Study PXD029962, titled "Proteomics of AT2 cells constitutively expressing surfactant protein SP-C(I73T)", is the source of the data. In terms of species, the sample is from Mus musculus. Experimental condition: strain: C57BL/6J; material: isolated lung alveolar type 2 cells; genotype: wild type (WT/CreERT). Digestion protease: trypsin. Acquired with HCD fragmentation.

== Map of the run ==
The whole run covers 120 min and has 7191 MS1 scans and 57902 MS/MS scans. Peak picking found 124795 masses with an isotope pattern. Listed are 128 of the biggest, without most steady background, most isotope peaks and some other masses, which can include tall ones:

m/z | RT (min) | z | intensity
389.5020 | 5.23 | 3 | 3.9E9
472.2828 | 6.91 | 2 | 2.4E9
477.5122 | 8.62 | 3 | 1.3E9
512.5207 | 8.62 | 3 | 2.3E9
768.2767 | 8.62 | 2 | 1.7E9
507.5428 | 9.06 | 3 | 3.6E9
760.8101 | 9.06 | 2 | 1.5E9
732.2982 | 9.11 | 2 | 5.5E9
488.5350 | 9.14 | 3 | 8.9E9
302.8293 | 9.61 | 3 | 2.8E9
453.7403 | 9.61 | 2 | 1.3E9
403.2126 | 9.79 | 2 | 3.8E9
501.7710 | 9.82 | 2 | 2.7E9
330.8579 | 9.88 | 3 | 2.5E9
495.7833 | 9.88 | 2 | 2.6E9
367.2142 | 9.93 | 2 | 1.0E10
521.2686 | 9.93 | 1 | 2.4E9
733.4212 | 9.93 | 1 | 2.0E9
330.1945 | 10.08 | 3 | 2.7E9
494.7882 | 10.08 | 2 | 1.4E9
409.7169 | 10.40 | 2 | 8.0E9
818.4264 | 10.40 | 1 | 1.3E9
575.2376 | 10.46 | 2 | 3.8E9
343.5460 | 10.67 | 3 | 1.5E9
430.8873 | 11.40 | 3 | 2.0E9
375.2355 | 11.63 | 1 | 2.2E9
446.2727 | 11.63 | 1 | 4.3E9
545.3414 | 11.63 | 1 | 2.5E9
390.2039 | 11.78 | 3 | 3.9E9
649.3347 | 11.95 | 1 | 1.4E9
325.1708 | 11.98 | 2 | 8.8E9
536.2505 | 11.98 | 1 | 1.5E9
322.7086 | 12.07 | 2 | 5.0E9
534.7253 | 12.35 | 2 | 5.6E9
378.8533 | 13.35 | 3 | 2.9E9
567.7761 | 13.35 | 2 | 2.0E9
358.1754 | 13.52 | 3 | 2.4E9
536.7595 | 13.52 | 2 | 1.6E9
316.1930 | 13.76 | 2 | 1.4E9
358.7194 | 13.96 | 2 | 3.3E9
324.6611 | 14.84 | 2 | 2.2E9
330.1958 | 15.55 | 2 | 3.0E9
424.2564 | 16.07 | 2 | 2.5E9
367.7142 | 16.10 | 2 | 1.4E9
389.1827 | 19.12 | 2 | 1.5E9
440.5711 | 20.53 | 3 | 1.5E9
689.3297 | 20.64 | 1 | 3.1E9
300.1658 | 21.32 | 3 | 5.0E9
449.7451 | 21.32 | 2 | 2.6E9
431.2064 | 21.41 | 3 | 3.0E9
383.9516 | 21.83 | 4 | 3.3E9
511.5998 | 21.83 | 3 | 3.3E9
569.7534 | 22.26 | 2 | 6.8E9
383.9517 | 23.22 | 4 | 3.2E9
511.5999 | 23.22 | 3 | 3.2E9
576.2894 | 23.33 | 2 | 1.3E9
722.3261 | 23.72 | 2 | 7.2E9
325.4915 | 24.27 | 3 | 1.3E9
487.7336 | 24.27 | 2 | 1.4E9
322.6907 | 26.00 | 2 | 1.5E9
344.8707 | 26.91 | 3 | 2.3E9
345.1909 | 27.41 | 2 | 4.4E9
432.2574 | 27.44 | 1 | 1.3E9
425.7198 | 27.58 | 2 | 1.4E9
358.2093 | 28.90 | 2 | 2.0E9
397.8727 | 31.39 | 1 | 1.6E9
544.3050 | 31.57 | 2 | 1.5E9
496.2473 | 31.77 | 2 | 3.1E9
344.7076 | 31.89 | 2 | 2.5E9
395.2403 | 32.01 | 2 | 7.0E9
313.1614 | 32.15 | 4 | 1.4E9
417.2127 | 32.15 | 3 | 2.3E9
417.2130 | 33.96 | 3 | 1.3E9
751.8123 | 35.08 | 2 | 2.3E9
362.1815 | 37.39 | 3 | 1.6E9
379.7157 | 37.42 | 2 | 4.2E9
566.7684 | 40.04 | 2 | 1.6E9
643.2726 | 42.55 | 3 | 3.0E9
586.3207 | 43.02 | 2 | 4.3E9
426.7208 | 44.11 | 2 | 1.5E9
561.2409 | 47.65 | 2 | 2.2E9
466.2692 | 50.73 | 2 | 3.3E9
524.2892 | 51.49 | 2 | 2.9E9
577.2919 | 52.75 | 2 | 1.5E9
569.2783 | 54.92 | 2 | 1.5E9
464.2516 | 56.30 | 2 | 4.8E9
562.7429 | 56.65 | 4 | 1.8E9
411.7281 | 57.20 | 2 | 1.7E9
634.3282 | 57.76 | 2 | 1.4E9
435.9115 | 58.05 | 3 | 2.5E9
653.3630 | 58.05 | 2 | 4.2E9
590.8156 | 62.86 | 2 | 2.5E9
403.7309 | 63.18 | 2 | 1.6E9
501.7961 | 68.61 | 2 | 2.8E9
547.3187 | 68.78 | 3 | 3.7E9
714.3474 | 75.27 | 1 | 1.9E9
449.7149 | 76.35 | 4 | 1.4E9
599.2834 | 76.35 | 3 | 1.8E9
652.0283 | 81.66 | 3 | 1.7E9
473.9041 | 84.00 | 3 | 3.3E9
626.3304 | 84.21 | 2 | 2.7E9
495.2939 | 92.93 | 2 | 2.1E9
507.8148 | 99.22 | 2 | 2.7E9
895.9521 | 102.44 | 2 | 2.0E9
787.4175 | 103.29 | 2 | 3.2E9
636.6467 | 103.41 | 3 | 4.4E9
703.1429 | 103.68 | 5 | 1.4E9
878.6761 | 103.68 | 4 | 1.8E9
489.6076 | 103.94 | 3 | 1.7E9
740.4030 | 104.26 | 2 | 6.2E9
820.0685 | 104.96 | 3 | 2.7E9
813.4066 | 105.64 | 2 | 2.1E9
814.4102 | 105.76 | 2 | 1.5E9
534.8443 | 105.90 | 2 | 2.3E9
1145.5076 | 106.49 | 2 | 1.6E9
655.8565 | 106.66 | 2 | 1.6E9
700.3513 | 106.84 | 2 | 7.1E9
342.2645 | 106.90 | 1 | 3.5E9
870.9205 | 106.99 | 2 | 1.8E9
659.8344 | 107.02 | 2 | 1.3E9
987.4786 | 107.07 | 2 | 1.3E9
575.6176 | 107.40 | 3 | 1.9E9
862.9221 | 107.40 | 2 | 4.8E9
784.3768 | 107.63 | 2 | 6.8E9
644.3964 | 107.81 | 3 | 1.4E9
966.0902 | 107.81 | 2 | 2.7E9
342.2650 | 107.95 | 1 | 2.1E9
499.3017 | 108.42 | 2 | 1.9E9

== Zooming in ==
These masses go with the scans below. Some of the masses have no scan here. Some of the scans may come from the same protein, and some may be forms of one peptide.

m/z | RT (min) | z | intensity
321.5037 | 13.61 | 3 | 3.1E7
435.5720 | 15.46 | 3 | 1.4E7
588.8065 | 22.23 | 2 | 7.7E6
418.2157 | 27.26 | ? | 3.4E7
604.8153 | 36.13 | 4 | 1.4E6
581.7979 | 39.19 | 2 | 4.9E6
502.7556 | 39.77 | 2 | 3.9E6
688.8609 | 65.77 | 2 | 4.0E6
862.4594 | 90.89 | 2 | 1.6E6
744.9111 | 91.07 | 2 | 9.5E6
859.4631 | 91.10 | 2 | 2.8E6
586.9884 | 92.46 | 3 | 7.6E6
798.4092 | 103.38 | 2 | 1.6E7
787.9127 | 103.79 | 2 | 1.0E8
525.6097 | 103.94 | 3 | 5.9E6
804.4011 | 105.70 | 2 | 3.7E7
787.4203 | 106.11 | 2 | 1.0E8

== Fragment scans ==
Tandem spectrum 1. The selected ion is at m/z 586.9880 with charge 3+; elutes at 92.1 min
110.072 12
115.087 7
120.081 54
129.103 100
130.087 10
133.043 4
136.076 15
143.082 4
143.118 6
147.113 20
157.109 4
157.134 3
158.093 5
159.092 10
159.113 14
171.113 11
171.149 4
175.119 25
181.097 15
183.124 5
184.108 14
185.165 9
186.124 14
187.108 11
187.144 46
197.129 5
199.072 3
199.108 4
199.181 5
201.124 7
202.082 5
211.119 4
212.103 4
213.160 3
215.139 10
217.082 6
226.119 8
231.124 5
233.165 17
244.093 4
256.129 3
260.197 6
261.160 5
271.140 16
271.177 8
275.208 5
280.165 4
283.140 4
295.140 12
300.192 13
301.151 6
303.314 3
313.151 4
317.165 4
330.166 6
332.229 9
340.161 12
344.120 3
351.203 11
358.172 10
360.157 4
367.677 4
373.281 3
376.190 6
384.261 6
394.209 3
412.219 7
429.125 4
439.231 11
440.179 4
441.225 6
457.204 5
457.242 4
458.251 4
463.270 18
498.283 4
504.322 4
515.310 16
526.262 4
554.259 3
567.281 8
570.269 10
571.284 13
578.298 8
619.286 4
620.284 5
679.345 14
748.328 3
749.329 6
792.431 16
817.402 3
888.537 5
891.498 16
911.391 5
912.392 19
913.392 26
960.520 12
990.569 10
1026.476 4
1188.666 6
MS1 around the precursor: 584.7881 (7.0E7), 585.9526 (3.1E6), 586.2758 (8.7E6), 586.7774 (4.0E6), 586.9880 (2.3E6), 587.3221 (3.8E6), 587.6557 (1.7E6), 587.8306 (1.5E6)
Putative IDs:
* (+57.02)-VNSVNPTVVLTDMGKK (0.75)
* another sequence or form (0.25)
Peaks accounted for: 147.113 y1, 275.208 y2, 332.229 y3, 463.270 y4, 578.298 y5, 679.345 y6, 792.431 y7, 891.498 y8, 990.569 y9, 1188.666 y11, 271.140 b2, 358.172 b3, 457.242 b4, 571.284 b5, 130.087 y1-NH3, 340.161 b3-H2O, 439.231 b4-H2O, 554.259 b5-NH3, 129.103 a1, 283.140 int(NSV-H2O), 295.140 int(NPT-H2O), 300.192 int(TVV), 301.151 int(NSV), 313.151 int(NPT), 317.165 int(MGK), 330.166 int(LTD), 412.219 int(VNPT)

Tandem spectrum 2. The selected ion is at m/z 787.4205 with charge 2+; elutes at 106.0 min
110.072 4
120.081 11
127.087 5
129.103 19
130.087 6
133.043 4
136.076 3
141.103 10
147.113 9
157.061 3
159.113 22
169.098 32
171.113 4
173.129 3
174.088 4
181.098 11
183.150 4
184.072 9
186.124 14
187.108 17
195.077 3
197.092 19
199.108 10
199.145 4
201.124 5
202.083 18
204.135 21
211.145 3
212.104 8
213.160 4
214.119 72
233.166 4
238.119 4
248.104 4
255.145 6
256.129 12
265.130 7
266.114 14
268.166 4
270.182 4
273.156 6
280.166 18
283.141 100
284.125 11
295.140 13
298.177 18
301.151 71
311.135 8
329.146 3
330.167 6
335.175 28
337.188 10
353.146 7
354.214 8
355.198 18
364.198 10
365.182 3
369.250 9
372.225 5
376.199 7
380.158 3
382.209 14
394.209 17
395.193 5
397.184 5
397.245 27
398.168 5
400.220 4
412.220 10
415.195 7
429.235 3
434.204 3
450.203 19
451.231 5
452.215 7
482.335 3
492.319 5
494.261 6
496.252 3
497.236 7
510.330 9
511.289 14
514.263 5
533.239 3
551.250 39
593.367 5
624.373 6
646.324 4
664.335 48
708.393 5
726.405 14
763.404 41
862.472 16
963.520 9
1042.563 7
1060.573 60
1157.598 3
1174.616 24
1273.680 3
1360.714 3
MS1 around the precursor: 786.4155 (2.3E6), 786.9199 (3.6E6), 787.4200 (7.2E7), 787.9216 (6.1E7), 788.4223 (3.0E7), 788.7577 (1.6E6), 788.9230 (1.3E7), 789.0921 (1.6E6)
Putative IDs:
* VNSVNPTVVLTDMGK (0.99)
Peaks accounted for: 147.113 y1, 204.135 y2, 335.175 y3, 450.203 y4, 551.250 y5, 664.335 y6, 763.404 y7, 382.209 y7++, 862.472 y8, 963.520 y9, 1060.573 y10, 1174.616 y11, 1273.680 y12, 1360.714 y13, 214.119 b2, 301.151 b3, 400.220 b4, 514.263 b5, 129.103 y1-H2O, 130.087 y1-NH3, 187.108 y2-NH3, 533.239 y5-H2O, 646.324 y6-H2O, 1042.563 y10-H2O, 1157.598 y11-NH3, 197.092 b2-NH3, 283.141 b3-H2O, 284.125 b3-NH3, 496.252 b5-H2O, 497.236 b5-NH3, 186.124 a2, 273.156 a3, 372.225 a4, 171.113 int(PT-CO), 173.129 int(TV-CO), 174.088 int(NS-CO), 181.098 int(PT-H2O), 184.072 int(NS-H2O), 199.108 int(PT), 199.145 int(VV), 201.124 int(TV), 202.083 int(NS), 212.104 int(NP), 213.160 int(VL), 280.166 int(PTV-H2O), 298.177 int(PTV), 330.167 int(LTD), 397.245 int(PTVV), 412.220 int(VNPT), 415.195 int(NSVN), 429.235 int(VLTD), 510.330 int(PTVVL)

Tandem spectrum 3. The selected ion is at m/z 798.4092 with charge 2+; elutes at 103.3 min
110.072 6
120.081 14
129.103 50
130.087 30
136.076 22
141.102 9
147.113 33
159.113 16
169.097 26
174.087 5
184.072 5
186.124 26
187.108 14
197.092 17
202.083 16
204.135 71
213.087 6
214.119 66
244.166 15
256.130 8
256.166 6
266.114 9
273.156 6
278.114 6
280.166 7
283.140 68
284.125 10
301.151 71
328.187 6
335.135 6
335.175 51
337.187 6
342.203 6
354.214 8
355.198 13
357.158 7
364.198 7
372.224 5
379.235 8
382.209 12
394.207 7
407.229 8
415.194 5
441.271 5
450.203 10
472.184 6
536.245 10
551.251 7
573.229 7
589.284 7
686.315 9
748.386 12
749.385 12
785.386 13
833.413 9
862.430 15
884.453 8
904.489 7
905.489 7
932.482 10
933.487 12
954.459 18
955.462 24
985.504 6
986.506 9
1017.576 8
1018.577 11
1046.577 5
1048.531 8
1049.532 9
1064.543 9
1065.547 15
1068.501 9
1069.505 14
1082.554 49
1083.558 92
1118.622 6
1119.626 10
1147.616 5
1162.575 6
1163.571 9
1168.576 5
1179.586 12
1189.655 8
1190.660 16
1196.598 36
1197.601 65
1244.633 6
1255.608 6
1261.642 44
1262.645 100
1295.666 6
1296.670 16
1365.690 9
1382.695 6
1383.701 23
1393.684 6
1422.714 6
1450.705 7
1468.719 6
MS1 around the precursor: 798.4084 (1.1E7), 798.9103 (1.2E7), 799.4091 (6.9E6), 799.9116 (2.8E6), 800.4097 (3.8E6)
Compared with scan 2, this peptide measures about 21.98 Da heavier. Shared peaks include scan 2's b2, b3, y1, y2 and y3. Shifted by that mass: that scan's y4 to 472.184, y5 to 573.229, y6 to 686.315, y7 to 785.386, y8 to 884.453.
Putative IDs:
* VNSVNPTVVLTDMGK with a sodium ion in place of a proton (+21.982 Da) (unlocalised) (0.90)
Peaks accounted for: 147.113 y1, 204.135 y2, 335.175 y3, 472.184 y4, 573.229 y5, 686.315 y6, 785.386 y7, 884.453 y8, 985.504 y9, 1082.554 y10, 1196.598 y11, 1295.666 y12, 1382.695 y13, 214.119 b2, 301.151 b3, 1261.642 b12, 129.103 y1-H2O, 130.087 y1-NH3, 187.108 y2-NH3, 1064.543 y10-H2O, 197.092 b2-NH3, 283.140 b3-H2O, 284.125 b3-NH3, 382.209 b4-H2O, 186.124 a2, 273.156 a3, 174.087 int(NS-CO), 184.072 int(NS-H2O), 202.083 int(NS), 415.194 int(NSVN)

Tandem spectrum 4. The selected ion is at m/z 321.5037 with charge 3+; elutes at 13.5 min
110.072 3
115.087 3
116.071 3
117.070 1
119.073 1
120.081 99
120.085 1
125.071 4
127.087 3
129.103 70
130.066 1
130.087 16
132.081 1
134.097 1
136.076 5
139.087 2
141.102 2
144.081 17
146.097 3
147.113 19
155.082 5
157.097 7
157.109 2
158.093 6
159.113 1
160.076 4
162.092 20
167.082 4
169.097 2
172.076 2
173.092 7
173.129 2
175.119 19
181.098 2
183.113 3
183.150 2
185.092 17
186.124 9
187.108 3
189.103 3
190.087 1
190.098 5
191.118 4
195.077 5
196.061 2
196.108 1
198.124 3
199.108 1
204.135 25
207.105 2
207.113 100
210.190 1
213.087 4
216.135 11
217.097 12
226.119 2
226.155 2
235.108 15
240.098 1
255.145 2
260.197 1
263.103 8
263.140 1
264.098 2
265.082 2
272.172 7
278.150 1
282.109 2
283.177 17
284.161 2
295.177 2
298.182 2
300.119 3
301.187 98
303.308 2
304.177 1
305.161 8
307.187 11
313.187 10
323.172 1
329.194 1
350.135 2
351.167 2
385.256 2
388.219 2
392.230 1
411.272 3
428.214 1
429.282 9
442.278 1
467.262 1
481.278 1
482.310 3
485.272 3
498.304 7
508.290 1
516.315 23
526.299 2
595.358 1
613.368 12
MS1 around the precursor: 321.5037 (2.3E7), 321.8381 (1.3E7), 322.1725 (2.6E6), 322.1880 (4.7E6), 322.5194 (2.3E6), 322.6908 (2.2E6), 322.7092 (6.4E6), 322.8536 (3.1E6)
Putative IDs:
* SFDPSKPGK (0.99)
Peaks accounted for: 147.113 y1, 204.135 y2, 301.187 y3, 429.282 y4, 516.315 y5, 613.368 y6, 307.187 y6++, 235.108 b2, 350.135 b3, 129.103 y1-H2O, 130.087 y1-NH3, 186.124 y2-H2O, 187.108 y2-NH3, 283.177 y3-H2O, 284.161 y3-NH3, 411.272 y4-H2O, 498.304 y5-H2O, 595.358 y6-H2O, 298.182 y6-H2O++, 217.097 b2-H2O, 207.113 a2, 127.087 int(PG-CO), 155.082 int(PG), 157.097 int(PS-CO), 167.082 int(PS-H2O), 185.092 int(PS), 198.124 int(SK-H2O), 213.087 int(DP), 216.135 int(SK), 226.155 int(KP), 263.103 int(FD), 282.109 int(DPS-H2O), 295.177 int(PSK-H2O), 300.119 int(DPS), 313.187 int(PSK), 428.214 int(DPSK), 467.262 int(PSKPG), 120.081 imm(F)

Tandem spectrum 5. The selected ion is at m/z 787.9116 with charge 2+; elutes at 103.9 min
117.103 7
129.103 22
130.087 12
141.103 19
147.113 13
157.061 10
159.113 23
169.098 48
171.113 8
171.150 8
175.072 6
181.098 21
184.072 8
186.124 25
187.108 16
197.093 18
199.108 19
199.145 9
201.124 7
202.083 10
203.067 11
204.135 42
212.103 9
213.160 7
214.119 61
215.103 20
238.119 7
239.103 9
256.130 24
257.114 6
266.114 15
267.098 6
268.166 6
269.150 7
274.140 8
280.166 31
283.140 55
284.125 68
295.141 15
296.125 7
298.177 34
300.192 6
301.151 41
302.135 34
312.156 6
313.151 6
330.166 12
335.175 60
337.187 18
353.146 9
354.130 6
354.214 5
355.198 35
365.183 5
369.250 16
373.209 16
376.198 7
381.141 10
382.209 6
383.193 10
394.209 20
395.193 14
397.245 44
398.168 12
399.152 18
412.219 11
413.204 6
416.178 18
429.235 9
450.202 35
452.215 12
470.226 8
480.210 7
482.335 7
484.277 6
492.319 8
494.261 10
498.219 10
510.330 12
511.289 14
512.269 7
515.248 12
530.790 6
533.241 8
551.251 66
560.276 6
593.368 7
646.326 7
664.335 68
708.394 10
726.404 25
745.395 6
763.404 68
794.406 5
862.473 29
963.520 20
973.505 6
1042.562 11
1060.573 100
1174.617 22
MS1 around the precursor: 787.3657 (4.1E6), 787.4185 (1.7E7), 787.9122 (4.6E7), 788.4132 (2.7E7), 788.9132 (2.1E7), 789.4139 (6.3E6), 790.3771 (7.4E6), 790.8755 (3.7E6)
Against scan 2, this peptide measures about 0.98 Da heavier. The peaks in common include scan 2's y5, y6, y7, y7++, y8, y9, y10 and y11. Moved by the same mass: that scan's b2 to 215.103, b3 to 302.135, b5 to 515.248.
Putative IDs:
* VN(+0.98)SVNPTVVLTDMGK (0.55)
* another sequence or form (0.45)
Peaks accounted for: 147.113 y1, 204.135 y2, 335.175 y3, 450.202 y4, 551.251 y5, 664.335 y6, 763.404 y7, 382.209 y7++, 862.473 y8, 963.520 y9, 1060.573 y10, 530.790 y10++, 1174.617 y11, 215.103 b2, 302.135 b3, 515.248 b5, 129.103 y1-H2O, 130.087 y1-NH3, 186.124 y2-H2O, 533.241 y5-H2O, 646.326 y6-H2O, 745.395 y7-H2O, 1042.562 y10-H2O, 197.093 b2-H2O, 284.125 b3-H2O, 383.193 b4-H2O, 498.219 b5-NH3, 794.406 b8-H2O, 187.108 a2, 274.140 a3, 171.113 int(PT-CO), 171.150 int(VV-CO), 175.072 int(N(+0.98)S-CO), 181.098 int(PT-H2O), 199.108 int(PT), 199.145 int(VV), 201.124 int(TV), 203.067 int(N(+0.98)S), 212.103 int(NP), 213.160 int(VL), 214.119 int(VN), 280.166 int(PTV-H2O), 283.140 int(SVN-H2O), 295.141 int(NPT-H2O), 298.177 int(PTV), 300.192 int(TVV), 301.151 int(SVN), 312.156 int(LTD-H2O), 313.151 int(NPT), 330.166 int(LTD), 397.245 int(PTVV), 412.219 int(VNPT), 416.178 int(N(+0.98)SVN), 429.235 int(VLTD), 510.330 int(PTVVL)

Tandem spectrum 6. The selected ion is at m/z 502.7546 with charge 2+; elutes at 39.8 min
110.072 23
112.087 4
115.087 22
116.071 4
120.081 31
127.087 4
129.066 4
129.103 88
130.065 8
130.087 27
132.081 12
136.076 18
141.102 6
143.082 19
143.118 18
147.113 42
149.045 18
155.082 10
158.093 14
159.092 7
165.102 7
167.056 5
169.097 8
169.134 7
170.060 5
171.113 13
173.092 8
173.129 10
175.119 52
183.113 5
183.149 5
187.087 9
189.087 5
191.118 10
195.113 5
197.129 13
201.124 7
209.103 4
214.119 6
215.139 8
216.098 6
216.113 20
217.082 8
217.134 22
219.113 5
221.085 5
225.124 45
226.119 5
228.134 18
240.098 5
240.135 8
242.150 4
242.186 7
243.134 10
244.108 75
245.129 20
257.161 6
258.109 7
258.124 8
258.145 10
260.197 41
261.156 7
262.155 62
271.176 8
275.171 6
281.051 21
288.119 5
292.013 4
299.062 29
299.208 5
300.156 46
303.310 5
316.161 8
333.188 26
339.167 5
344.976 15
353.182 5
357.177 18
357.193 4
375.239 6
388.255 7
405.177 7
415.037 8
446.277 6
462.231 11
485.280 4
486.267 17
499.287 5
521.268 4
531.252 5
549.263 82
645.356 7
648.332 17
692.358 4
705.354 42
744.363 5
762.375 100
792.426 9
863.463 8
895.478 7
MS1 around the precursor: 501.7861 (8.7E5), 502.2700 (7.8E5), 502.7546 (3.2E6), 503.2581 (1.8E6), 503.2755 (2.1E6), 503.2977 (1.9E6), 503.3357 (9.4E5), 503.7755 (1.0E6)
Putative IDs:
* (+42.01)-SLGGVSEASR (0.99)
Peaks accounted for: 175.119 y1, 333.188 y3, 462.231 y4, 549.263 y5, 648.332 y6, 705.354 y7, 353.182 y7++, 762.375 y8, 243.134 b2, 300.156 b3, 357.177 b4, 158.093 y1-NH3, 316.161 y3-NH3, 531.252 y5-H2O, 744.363 y8-H2O, 225.124 b2-H2O, 339.167 b4-H2O, 215.139 a2, 228.134 int(LGG), 288.119 int(SEA), 112.087 imm(R-NH3)
Likely also present: AAAFEQLQK (2+), giving 143.082 b2, 147.113 y1, 214.119 b3, 275.171 y2, 388.255 y3, 645.356 y5, 792.426 y6, 863.463 y7

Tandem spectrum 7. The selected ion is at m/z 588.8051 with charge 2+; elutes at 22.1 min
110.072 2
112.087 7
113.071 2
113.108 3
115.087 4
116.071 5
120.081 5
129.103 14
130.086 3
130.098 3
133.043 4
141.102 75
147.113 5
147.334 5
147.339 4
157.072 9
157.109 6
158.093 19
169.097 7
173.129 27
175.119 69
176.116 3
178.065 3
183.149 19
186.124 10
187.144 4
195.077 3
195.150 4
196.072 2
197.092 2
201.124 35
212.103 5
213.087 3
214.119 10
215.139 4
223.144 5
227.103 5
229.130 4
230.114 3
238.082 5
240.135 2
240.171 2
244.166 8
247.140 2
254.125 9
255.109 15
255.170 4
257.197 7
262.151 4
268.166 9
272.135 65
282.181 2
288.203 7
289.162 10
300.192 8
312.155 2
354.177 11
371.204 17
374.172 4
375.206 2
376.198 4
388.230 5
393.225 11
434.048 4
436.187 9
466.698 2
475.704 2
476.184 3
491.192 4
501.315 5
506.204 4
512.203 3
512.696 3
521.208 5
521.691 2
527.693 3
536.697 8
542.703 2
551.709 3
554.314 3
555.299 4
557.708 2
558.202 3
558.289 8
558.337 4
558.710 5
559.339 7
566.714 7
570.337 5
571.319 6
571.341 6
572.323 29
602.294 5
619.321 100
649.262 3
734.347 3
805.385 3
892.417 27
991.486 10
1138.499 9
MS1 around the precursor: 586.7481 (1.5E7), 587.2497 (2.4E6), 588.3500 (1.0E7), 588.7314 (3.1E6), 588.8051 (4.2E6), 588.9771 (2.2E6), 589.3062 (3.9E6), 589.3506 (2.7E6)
Putative IDs:
* K(+57.02)VSADPEFAR (0.70)
* (+57.02)-KVSADPEFAR (0.20)
Peaks accounted for, taking the likeliest candidate: 175.119 y1, 393.225 y3, 619.321 y5, 734.347 y6, 805.385 y7, 892.417 y8, 991.486 y9, 558.289 b5, 157.109 y1-H2O, 158.093 y1-NH3, 229.130 y2-NH3, 376.198 y3-NH3, 602.294 y5-NH3, 268.166 b2-NH3, 257.197 a2, 374.172 int(PEF), 112.087 imm(R-NH3), 120.081 imm(F)

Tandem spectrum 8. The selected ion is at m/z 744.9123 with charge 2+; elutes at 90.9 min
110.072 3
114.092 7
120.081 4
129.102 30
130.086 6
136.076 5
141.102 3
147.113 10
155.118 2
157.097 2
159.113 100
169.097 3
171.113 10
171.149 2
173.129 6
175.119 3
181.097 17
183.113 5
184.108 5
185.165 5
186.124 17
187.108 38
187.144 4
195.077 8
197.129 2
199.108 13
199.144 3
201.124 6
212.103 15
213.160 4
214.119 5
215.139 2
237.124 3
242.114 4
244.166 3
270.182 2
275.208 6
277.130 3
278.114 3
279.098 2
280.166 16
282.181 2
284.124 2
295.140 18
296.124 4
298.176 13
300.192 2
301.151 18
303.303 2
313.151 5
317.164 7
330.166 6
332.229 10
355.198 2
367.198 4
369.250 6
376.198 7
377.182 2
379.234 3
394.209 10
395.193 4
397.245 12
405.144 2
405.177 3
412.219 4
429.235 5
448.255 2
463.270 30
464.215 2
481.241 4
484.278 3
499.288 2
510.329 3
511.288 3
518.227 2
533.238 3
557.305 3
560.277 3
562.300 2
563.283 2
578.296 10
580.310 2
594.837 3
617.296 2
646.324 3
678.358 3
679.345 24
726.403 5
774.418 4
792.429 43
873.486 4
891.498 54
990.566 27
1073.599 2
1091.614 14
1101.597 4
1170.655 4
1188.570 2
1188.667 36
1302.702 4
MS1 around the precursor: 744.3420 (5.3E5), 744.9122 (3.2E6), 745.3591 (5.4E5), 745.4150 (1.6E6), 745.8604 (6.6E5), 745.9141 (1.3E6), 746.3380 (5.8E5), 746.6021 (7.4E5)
Putative IDs:
* SVNPTVVLTDMGKK (0.99)
Peaks accounted for: 147.113 y1, 275.208 y2, 332.229 y3, 463.270 y4, 578.296 y5, 679.345 y6, 792.429 y7, 891.498 y8, 990.566 y9, 1091.614 y10, 1188.667 y11, 594.837 y11++, 1302.702 y12, 187.108 b2, 301.151 b3, 129.102 y1-H2O, 130.086 y1-NH3, 774.418 y7-H2O, 873.486 y8-H2O, 1073.599 y10-H2O, 1170.655 y11-H2O, 169.097 b2-H2O, 284.124 b3-NH3, 481.241 b5-H2O, 580.310 b6-H2O, 159.113 a2, 171.113 int(PT-CO), 171.149 int(VV-CO), 173.129 int(TV-CO), 181.097 int(PT-H2O), 183.113 int(TV-H2O), 184.108 int(NP-CO), 185.165 int(VL-CO), 186.124 int(GK), 187.144 int(LT-CO), 197.129 int(LT-H2O), 199.108 int(PT), 199.144 int(VV), 201.124 int(TV), 212.103 int(NP), 213.160 int(VL), 214.119 int(VN), 215.139 int(LT), 280.166 int(PTV-H2O), 282.181 int(TVV-H2O), 295.140 int(NPT-H2O), 298.176 int(PTV), 300.192 int(TVV), 313.151 int(NPT), 317.164 int(MGK), 330.166 int(LTD), 397.245 int(PTVV), 405.144 int(TDMG), 412.219 int(VNPT), 429.235 int(VLTD), 510.329 int(PTVVL)

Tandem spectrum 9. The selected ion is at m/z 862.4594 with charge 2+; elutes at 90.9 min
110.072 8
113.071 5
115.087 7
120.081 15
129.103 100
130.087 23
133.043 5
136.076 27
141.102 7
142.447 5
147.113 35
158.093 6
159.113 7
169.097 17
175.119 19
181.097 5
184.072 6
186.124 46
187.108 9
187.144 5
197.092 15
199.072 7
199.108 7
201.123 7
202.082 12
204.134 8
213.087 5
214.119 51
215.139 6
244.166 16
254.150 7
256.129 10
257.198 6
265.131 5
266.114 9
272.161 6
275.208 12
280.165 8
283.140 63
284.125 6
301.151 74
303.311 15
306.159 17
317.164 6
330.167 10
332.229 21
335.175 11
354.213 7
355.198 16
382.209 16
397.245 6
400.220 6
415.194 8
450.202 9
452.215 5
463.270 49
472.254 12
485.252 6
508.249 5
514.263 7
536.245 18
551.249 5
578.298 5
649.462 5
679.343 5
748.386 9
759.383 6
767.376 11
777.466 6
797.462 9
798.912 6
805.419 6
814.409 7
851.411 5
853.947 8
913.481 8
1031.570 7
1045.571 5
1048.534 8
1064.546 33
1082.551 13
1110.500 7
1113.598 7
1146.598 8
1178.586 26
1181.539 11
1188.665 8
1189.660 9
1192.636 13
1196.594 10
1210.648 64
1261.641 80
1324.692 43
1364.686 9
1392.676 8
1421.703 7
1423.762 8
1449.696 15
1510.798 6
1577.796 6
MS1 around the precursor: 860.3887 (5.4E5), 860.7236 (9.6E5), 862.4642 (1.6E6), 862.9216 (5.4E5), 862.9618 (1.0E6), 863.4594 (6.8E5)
Putative IDs: no confident match

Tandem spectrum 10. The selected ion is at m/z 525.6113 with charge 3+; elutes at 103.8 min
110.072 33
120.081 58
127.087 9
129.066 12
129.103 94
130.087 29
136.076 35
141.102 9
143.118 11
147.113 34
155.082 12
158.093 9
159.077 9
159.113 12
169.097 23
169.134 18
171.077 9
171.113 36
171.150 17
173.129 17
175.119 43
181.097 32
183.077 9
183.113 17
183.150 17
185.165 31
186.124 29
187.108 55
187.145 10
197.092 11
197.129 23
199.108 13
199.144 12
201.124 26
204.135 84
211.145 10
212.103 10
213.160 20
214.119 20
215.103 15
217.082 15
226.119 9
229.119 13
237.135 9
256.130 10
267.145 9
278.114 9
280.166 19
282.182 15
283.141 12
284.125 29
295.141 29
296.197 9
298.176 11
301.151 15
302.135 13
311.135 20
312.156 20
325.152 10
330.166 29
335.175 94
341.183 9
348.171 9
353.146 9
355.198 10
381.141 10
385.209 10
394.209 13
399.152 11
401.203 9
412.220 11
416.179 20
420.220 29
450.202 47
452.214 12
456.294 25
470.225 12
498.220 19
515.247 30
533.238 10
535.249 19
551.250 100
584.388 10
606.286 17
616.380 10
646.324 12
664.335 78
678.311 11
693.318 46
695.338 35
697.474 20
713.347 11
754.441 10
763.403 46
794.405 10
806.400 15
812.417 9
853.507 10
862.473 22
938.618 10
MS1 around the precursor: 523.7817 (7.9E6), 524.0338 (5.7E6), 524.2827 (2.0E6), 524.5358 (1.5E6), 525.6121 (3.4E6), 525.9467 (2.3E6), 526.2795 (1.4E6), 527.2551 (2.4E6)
Compared with scan 2, this peptide measures about 0.99 Da heavier. Recurring here: scan 2's y1, y2, y3, y4, y5, y6, y7 and y8. Moved by the same mass: scan 2's b2 to 215.103, b3 to 302.135, b4 to 401.203, b5 to 515.247.
Putative IDs:
* VN(+0.98)SVNPTVVLTDMGK (0.55)
* VNSVN(+0.98)PTVVLTDMGK (0.35)
Peaks accounted for, taking the likeliest candidate: 147.113 y1, 204.135 y2, 335.175 y3, 450.202 y4, 551.250 y5, 664.335 y6, 763.403 y7, 862.473 y8, 215.103 b2, 302.135 b3, 401.203 b4, 515.247 b5, 713.347 b7, 812.417 b8, 129.103 y1-H2O, 130.087 y1-NH3, 186.124 y2-H2O, 533.238 y5-H2O, 646.324 y6-H2O, 197.092 b2-H2O, 284.125 b3-H2O, 498.220 b5-NH3, 695.338 b7-H2O, 794.405 b8-H2O, 187.108 a2, 280.166 int(PTV-H2O), 283.141 int(SVN-H2O), 298.176 int(PTV), 301.151 int(SVN), 312.156 int(LTD-H2O), 330.166 int(LTD), 412.220 int(VNPT), 416.179 int(N(+0.98)SVN)

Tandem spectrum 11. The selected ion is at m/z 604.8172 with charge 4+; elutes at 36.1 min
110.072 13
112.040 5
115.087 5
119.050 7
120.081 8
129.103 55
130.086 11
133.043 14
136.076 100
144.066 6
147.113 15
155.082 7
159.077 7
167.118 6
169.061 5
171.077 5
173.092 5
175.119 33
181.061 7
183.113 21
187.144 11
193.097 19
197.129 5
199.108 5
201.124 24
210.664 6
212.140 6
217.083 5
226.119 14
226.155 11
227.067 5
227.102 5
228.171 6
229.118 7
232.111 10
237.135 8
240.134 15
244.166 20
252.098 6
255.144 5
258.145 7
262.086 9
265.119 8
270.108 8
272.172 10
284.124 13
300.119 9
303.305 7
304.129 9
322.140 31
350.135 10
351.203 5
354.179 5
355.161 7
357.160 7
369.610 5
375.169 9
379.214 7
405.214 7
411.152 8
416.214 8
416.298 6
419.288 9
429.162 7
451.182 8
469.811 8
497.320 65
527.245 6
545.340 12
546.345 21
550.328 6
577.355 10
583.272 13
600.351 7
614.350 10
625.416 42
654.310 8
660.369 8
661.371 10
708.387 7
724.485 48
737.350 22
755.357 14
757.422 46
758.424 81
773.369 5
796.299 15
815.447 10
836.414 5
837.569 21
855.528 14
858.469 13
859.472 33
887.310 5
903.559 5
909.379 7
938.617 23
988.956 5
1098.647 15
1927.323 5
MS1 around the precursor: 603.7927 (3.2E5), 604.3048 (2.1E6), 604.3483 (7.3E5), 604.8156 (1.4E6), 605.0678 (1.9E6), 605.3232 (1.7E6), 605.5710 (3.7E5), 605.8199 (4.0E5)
Putative IDs:
* EVEKDATVEDTTC(+57.02)TIVKPKPR (0.99)
Peaks accounted for: 175.119 y1, 272.172 y2, 497.320 y4, 625.416 y5, 724.485 y6, 837.569 y7, 419.288 y7++, 938.617 y8, 469.811 y8++, 1098.647 y9, 600.351 y10++, 708.387 y12++, 229.118 b2, 773.369 b7, 255.144 y2-NH3, 583.272 b5-H2O, 654.310 b6-H2O, 755.357 b7-H2O, 201.124 a2, 357.160 int(C(+57.02)TI-H2O), 375.169 int(C(+57.02)TI), 416.214 int(KDAT), 133.043 imm(C(cam))

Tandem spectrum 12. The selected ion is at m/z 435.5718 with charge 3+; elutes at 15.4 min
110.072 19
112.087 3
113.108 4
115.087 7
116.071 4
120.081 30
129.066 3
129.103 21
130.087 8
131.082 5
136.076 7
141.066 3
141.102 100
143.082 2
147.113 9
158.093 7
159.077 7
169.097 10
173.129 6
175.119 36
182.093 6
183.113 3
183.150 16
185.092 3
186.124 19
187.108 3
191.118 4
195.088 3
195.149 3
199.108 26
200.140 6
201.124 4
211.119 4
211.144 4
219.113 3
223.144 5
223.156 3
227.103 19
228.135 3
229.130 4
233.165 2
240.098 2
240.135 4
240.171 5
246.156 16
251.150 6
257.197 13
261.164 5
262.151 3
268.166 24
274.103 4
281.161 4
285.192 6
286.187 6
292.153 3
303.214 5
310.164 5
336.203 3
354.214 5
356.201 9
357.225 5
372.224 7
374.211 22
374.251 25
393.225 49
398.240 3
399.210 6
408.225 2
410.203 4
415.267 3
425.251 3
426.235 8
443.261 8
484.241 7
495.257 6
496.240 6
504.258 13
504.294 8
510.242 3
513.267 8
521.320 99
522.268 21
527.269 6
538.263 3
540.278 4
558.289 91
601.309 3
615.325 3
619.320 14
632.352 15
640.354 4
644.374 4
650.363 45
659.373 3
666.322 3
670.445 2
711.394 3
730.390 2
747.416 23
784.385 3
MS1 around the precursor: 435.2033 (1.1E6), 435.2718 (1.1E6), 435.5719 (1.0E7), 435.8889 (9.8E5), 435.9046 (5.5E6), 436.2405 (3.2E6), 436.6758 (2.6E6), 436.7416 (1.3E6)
Putative IDs:
* (+57.02)-KVSADPEFARK (0.50)
* K(+57.02)VSADPEFARK (0.40)
Peaks accounted for, taking the likeliest candidate: 147.113 y1, 303.214 y2, 374.251 y3, 521.320 y4, 261.164 y4++, 650.363 y5, 747.416 y6, 374.211 y6++, 186.124 b1, 285.192 b2, 372.224 b3, 443.261 b4, 558.289 b5, 784.385 b7, 129.103 y1-H2O, 130.087 y1-NH3, 286.187 y2-NH3, 357.225 y3-NH3, 504.294 y4-NH3, 632.352 y5-H2O, 730.390 y6-NH3, 268.166 b2-NH3, 354.214 b3-H2O, 425.251 b4-H2O, 426.235 b4-NH3, 540.278 b5-H2O, 257.197 a2, 415.267 a4, 131.082 int(SA-CO), 141.066 int(SA-H2O), 159.077 int(SA), 169.097 int(VS-H2O), 187.108 int(VS), 191.118 int(FA-CO), 199.108 int(PE-CO), 219.113 int(FA), 227.103 int(PE), 274.103 int(SAD), 504.258 int(EFAR), 601.309 int(PEFAR), 112.087 imm(R-NH3), 120.081 imm(F)

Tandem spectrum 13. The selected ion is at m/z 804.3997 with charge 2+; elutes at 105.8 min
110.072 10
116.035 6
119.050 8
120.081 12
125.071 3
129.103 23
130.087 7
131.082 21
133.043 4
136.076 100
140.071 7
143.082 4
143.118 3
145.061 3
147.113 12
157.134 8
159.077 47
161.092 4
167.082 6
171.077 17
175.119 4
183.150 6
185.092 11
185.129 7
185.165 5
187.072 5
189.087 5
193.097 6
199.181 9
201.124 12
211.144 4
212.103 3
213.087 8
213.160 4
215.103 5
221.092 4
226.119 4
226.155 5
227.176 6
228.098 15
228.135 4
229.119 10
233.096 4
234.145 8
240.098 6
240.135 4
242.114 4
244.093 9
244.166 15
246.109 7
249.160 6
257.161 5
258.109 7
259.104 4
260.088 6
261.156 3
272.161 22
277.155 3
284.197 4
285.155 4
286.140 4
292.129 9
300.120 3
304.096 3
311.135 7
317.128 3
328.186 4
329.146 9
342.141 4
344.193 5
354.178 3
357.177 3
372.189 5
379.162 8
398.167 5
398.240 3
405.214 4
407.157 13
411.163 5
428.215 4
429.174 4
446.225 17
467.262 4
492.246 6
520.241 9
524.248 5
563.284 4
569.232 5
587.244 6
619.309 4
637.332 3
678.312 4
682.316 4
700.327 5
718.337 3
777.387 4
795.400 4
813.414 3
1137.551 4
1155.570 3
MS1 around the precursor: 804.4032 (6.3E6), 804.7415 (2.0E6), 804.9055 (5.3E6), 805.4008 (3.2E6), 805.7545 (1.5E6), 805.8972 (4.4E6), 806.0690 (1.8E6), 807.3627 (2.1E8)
Putative IDs:
* SAST(-18.01)SGGGILVDAGYLAS (0.25)
* S(-18.01)ASTSGGGILVDAGYLAS (0.10)
* another sequence or form (0.65)
Peaks accounted for, taking the likeliest candidate: 159.077 b2, 246.109 b3, 329.146 b4, 587.244 b8, 700.327 b9, 813.414 b10, 1155.570 b14, 272.161 y3-H2O, 492.246 y5-H2O, 563.284 y6-H2O, 678.312 y7-H2O, 777.387 y8-H2O, 228.098 b3-H2O, 311.135 b4-H2O, 398.167 b5-H2O, 569.232 b8-H2O, 682.316 b9-H2O, 1137.551 b14-H2O, 131.082 a2, 228.135 int(GGI), 240.098 int(ST(-18.01)S-H2O), 242.114 int(AST(-18.01)), 244.093 int(DAG), 258.109 int(ST(-18.01)S), 259.104 int(SGGG), 284.197 int(GIL), 285.155 int(GGGI), 286.140 int(VDA), 292.129 int(AGY), 328.186 int(LVD), 405.214 int(AGYL), 407.157 int(DAGY), 136.076 imm(Y)

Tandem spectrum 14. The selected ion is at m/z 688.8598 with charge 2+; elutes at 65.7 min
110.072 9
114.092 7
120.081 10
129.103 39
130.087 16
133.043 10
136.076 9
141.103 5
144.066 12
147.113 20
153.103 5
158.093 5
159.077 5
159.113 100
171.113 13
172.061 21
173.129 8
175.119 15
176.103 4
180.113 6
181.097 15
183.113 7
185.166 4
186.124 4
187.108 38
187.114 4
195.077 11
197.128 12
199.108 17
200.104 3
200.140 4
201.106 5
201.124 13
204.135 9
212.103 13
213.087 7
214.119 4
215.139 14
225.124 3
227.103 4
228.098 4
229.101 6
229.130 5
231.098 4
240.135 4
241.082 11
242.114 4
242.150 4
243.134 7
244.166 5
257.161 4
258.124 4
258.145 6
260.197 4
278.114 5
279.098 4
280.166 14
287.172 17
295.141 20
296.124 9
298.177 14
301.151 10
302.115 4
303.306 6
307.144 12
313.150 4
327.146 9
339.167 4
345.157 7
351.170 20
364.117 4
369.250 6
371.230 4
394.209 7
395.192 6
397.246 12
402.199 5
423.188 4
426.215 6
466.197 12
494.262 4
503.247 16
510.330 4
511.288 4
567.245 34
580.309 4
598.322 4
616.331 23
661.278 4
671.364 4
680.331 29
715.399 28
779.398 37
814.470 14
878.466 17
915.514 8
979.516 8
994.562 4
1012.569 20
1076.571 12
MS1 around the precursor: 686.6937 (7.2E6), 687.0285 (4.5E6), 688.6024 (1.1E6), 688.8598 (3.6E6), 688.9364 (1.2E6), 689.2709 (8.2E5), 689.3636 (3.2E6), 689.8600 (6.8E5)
Compared with scan 8, the neutral mass is about 112.11 Da lighter. Recurring here: that scan's b2, b3 and y1. Shifted by that mass: that scan's y4 to 351.170 (y3 here), y5 to 466.197 (y4 here), y6 to 567.245 (y5 here), y7 to 680.331 (y6 here), y8 to 779.398 (y7 here).
Putative IDs:
* SVNPTVVLTDM(+15.99)GK (0.99)
Peaks accounted for: 147.113 y1, 204.135 y2, 351.170 y3, 466.197 y4, 567.245 y5, 680.331 y6, 779.398 y7, 878.466 y8, 979.516 y9, 1076.571 y10, 187.108 b2, 301.151 b3, 598.322 b6, 129.103 y1-H2O, 130.087 y1-NH3, 186.124 y2-H2O, 287.172 y3-CH4SO, 402.199 y4-CH4SO, 503.247 y5-CH4SO, 616.331 y6-CH4SO, 715.399 y7-CH4SO, 814.470 y8-CH4SO, 915.514 y9-CH4SO, 1012.569 y10-CH4SO, 580.309 b6-H2O, 159.113 a2, 280.166 int(PTV-H2O), 295.141 int(NPT-H2O), 298.177 int(PTV), 313.150 int(NPT), 364.117 int(TDM(+15.99)), 397.246 int(PTVV), 510.330 int(PTVVL)

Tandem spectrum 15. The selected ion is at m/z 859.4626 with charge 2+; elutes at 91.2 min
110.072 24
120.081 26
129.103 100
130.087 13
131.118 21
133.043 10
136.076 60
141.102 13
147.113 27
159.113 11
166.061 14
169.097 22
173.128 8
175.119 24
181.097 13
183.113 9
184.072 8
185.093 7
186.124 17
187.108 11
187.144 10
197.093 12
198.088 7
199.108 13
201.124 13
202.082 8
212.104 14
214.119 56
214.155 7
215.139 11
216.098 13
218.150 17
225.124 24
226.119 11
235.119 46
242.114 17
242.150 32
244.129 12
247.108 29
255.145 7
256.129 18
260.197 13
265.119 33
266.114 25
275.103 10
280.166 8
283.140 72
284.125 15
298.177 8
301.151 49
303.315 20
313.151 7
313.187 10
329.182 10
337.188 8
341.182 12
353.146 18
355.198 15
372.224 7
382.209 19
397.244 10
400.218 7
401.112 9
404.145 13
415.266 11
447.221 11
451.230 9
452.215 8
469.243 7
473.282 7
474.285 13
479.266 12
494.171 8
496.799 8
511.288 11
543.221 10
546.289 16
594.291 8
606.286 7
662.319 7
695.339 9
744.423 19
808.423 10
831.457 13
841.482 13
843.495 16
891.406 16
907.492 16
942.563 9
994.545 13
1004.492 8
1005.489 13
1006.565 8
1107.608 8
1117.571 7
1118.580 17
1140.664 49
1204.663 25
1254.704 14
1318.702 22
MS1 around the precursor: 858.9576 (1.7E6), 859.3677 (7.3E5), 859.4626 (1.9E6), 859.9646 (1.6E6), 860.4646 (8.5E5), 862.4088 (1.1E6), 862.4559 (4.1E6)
Compared with scan 2, the neutral mass is about 144.08 Da heavier. The peaks in common include that scan's b2, b3, b4 and y1. Shifted by that mass: that scan's y3 to 479.266 (y4 here), y4 to 594.291 (y5 here), y5 to 695.339 (y6 here), y6 to 808.423 (y7 here), y7 to 907.492 (y8 here).
Putative IDs:
* VNSVNPTVVLTDM(+15.99)GKK (0.99)
Peaks accounted for: 147.113 y1, 479.266 y4, 594.291 y5, 695.339 y6, 808.423 y7, 907.492 y8, 1006.565 y9, 1107.608 y10, 1204.663 y11, 1318.702 y12, 214.119 b2, 301.151 b3, 400.218 b4, 129.103 y1-H2O, 130.087 y1-NH3, 415.266 y4-CH4SO, 744.423 y7-CH4SO, 843.495 y8-CH4SO, 942.563 y9-CH4SO, 1140.664 y11-CH4SO, 1254.704 y12-CH4SO, 197.093 b2-NH3, 283.140 b3-H2O, 284.125 b3-NH3, 382.209 b4-H2O, 186.124 a2, 372.224 a4, 280.166 int(PTV-H2O), 298.177 int(PTV), 313.151 int(NPT), 397.244 int(PTVV)

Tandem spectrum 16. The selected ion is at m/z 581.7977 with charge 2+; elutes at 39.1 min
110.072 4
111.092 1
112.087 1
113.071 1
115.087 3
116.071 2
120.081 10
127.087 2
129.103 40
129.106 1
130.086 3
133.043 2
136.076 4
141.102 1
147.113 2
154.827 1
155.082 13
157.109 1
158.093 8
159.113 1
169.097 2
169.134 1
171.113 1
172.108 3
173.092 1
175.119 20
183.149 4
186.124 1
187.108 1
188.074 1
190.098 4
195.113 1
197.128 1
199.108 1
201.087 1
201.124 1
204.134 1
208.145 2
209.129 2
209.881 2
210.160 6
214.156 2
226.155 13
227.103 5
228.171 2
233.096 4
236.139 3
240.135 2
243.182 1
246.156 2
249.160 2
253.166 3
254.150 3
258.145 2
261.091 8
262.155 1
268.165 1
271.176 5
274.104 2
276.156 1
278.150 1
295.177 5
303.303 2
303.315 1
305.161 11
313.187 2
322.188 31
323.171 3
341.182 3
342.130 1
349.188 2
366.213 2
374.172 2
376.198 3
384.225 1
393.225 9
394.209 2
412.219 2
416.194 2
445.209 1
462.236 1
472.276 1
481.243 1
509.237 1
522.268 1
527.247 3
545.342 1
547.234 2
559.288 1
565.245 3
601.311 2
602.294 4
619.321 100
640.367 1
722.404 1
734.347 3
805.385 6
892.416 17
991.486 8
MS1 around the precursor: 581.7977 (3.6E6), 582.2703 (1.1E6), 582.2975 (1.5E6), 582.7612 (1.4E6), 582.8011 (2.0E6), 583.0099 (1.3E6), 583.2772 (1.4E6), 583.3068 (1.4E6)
Putative IDs:
* (+43.01)-KVSADPEFAR (0.90)
Peaks accounted for: 175.119 y1, 246.156 y2, 393.225 y3, 522.268 y4, 619.321 y5, 734.347 y6, 805.385 y7, 892.416 y8, 991.486 y9, 172.108 b1, 271.176 b2, 157.109 y1-H2O, 158.093 y1-NH3, 376.198 y3-NH3, 601.311 y5-H2O, 602.294 y5-NH3, 253.166 b2-H2O, 254.150 b2-NH3, 341.182 b3-NH3, 412.219 b4-NH3, 527.247 b5-NH3, 243.182 a2, 159.113 int(VS-CO), 169.097 int(VS-H2O), 187.108 int(VS), 199.108 int(PE-CO), 227.103 int(PE), 240.135 int(VSA-H2O), 258.145 int(VSA), 274.104 int(SAD), 342.130 int(DPE), 374.172 int(PEF), 445.209 int(PEFA), 112.087 imm(R-NH3), 120.081 imm(F)

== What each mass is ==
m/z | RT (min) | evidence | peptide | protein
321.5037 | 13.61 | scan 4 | SFDPSKPGK | Pon1
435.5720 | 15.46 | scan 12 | (+57.02)-KVSADPEFARK (site uncertain) | Cbr2
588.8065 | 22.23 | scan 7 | K(+57.02)VSADPEFAR (site uncertain) | Cbr2
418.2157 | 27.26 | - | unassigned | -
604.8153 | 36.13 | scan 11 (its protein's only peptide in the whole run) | EVEKDATVEDTTC(+57.02)TIVKPKPR | Lpin2 (rests on one peptide)
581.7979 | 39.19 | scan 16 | (+43.01)-KVSADPEFAR | Cbr2
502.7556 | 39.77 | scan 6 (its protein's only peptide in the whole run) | (+42.01)-SLGGVSEASR | Stfa1 (rests on one peptide)
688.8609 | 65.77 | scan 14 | SVNPTVVLTDM(+15.99)GK | Cbr2
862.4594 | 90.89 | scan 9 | unassigned | -
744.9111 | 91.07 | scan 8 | SVNPTVVLTDMGKK | Cbr2
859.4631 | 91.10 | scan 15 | VNSVNPTVVLTDM(+15.99)GKK | Cbr2
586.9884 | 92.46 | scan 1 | (+57.02)-VNSVNPTVVLTDMGKK (uncertain) | Cbr2, if the peptide is right
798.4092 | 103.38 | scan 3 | VNSVNPTVVLTDMGK + a sodium ion in place of a proton (+21.982 Da) (site open) | Cbr2
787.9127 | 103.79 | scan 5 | VN(+0.98)SVNPTVVLTDMGK (uncertain) | Cbr2, if the peptide is right
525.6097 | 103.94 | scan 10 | VN(+0.98)SVNPTVVLTDMGK (site uncertain) | Cbr2
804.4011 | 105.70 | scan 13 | SAST(-18.01)SGGGILVDAGYLAS (only a guess) | Cbr2, if the peptide is right
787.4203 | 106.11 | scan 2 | VNSVNPTVVLTDMGK | Cbr2

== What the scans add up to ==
- Scans 2, 3, 7, 8, 10, 12, 14, 15 and 16: 6 peptides of Carbonyl reductase [NADPH] 2 (Cbr2, P08074). These scans cover residues 174-199 of its 244 residues. Scans 1, 5 and 13 may belong here too.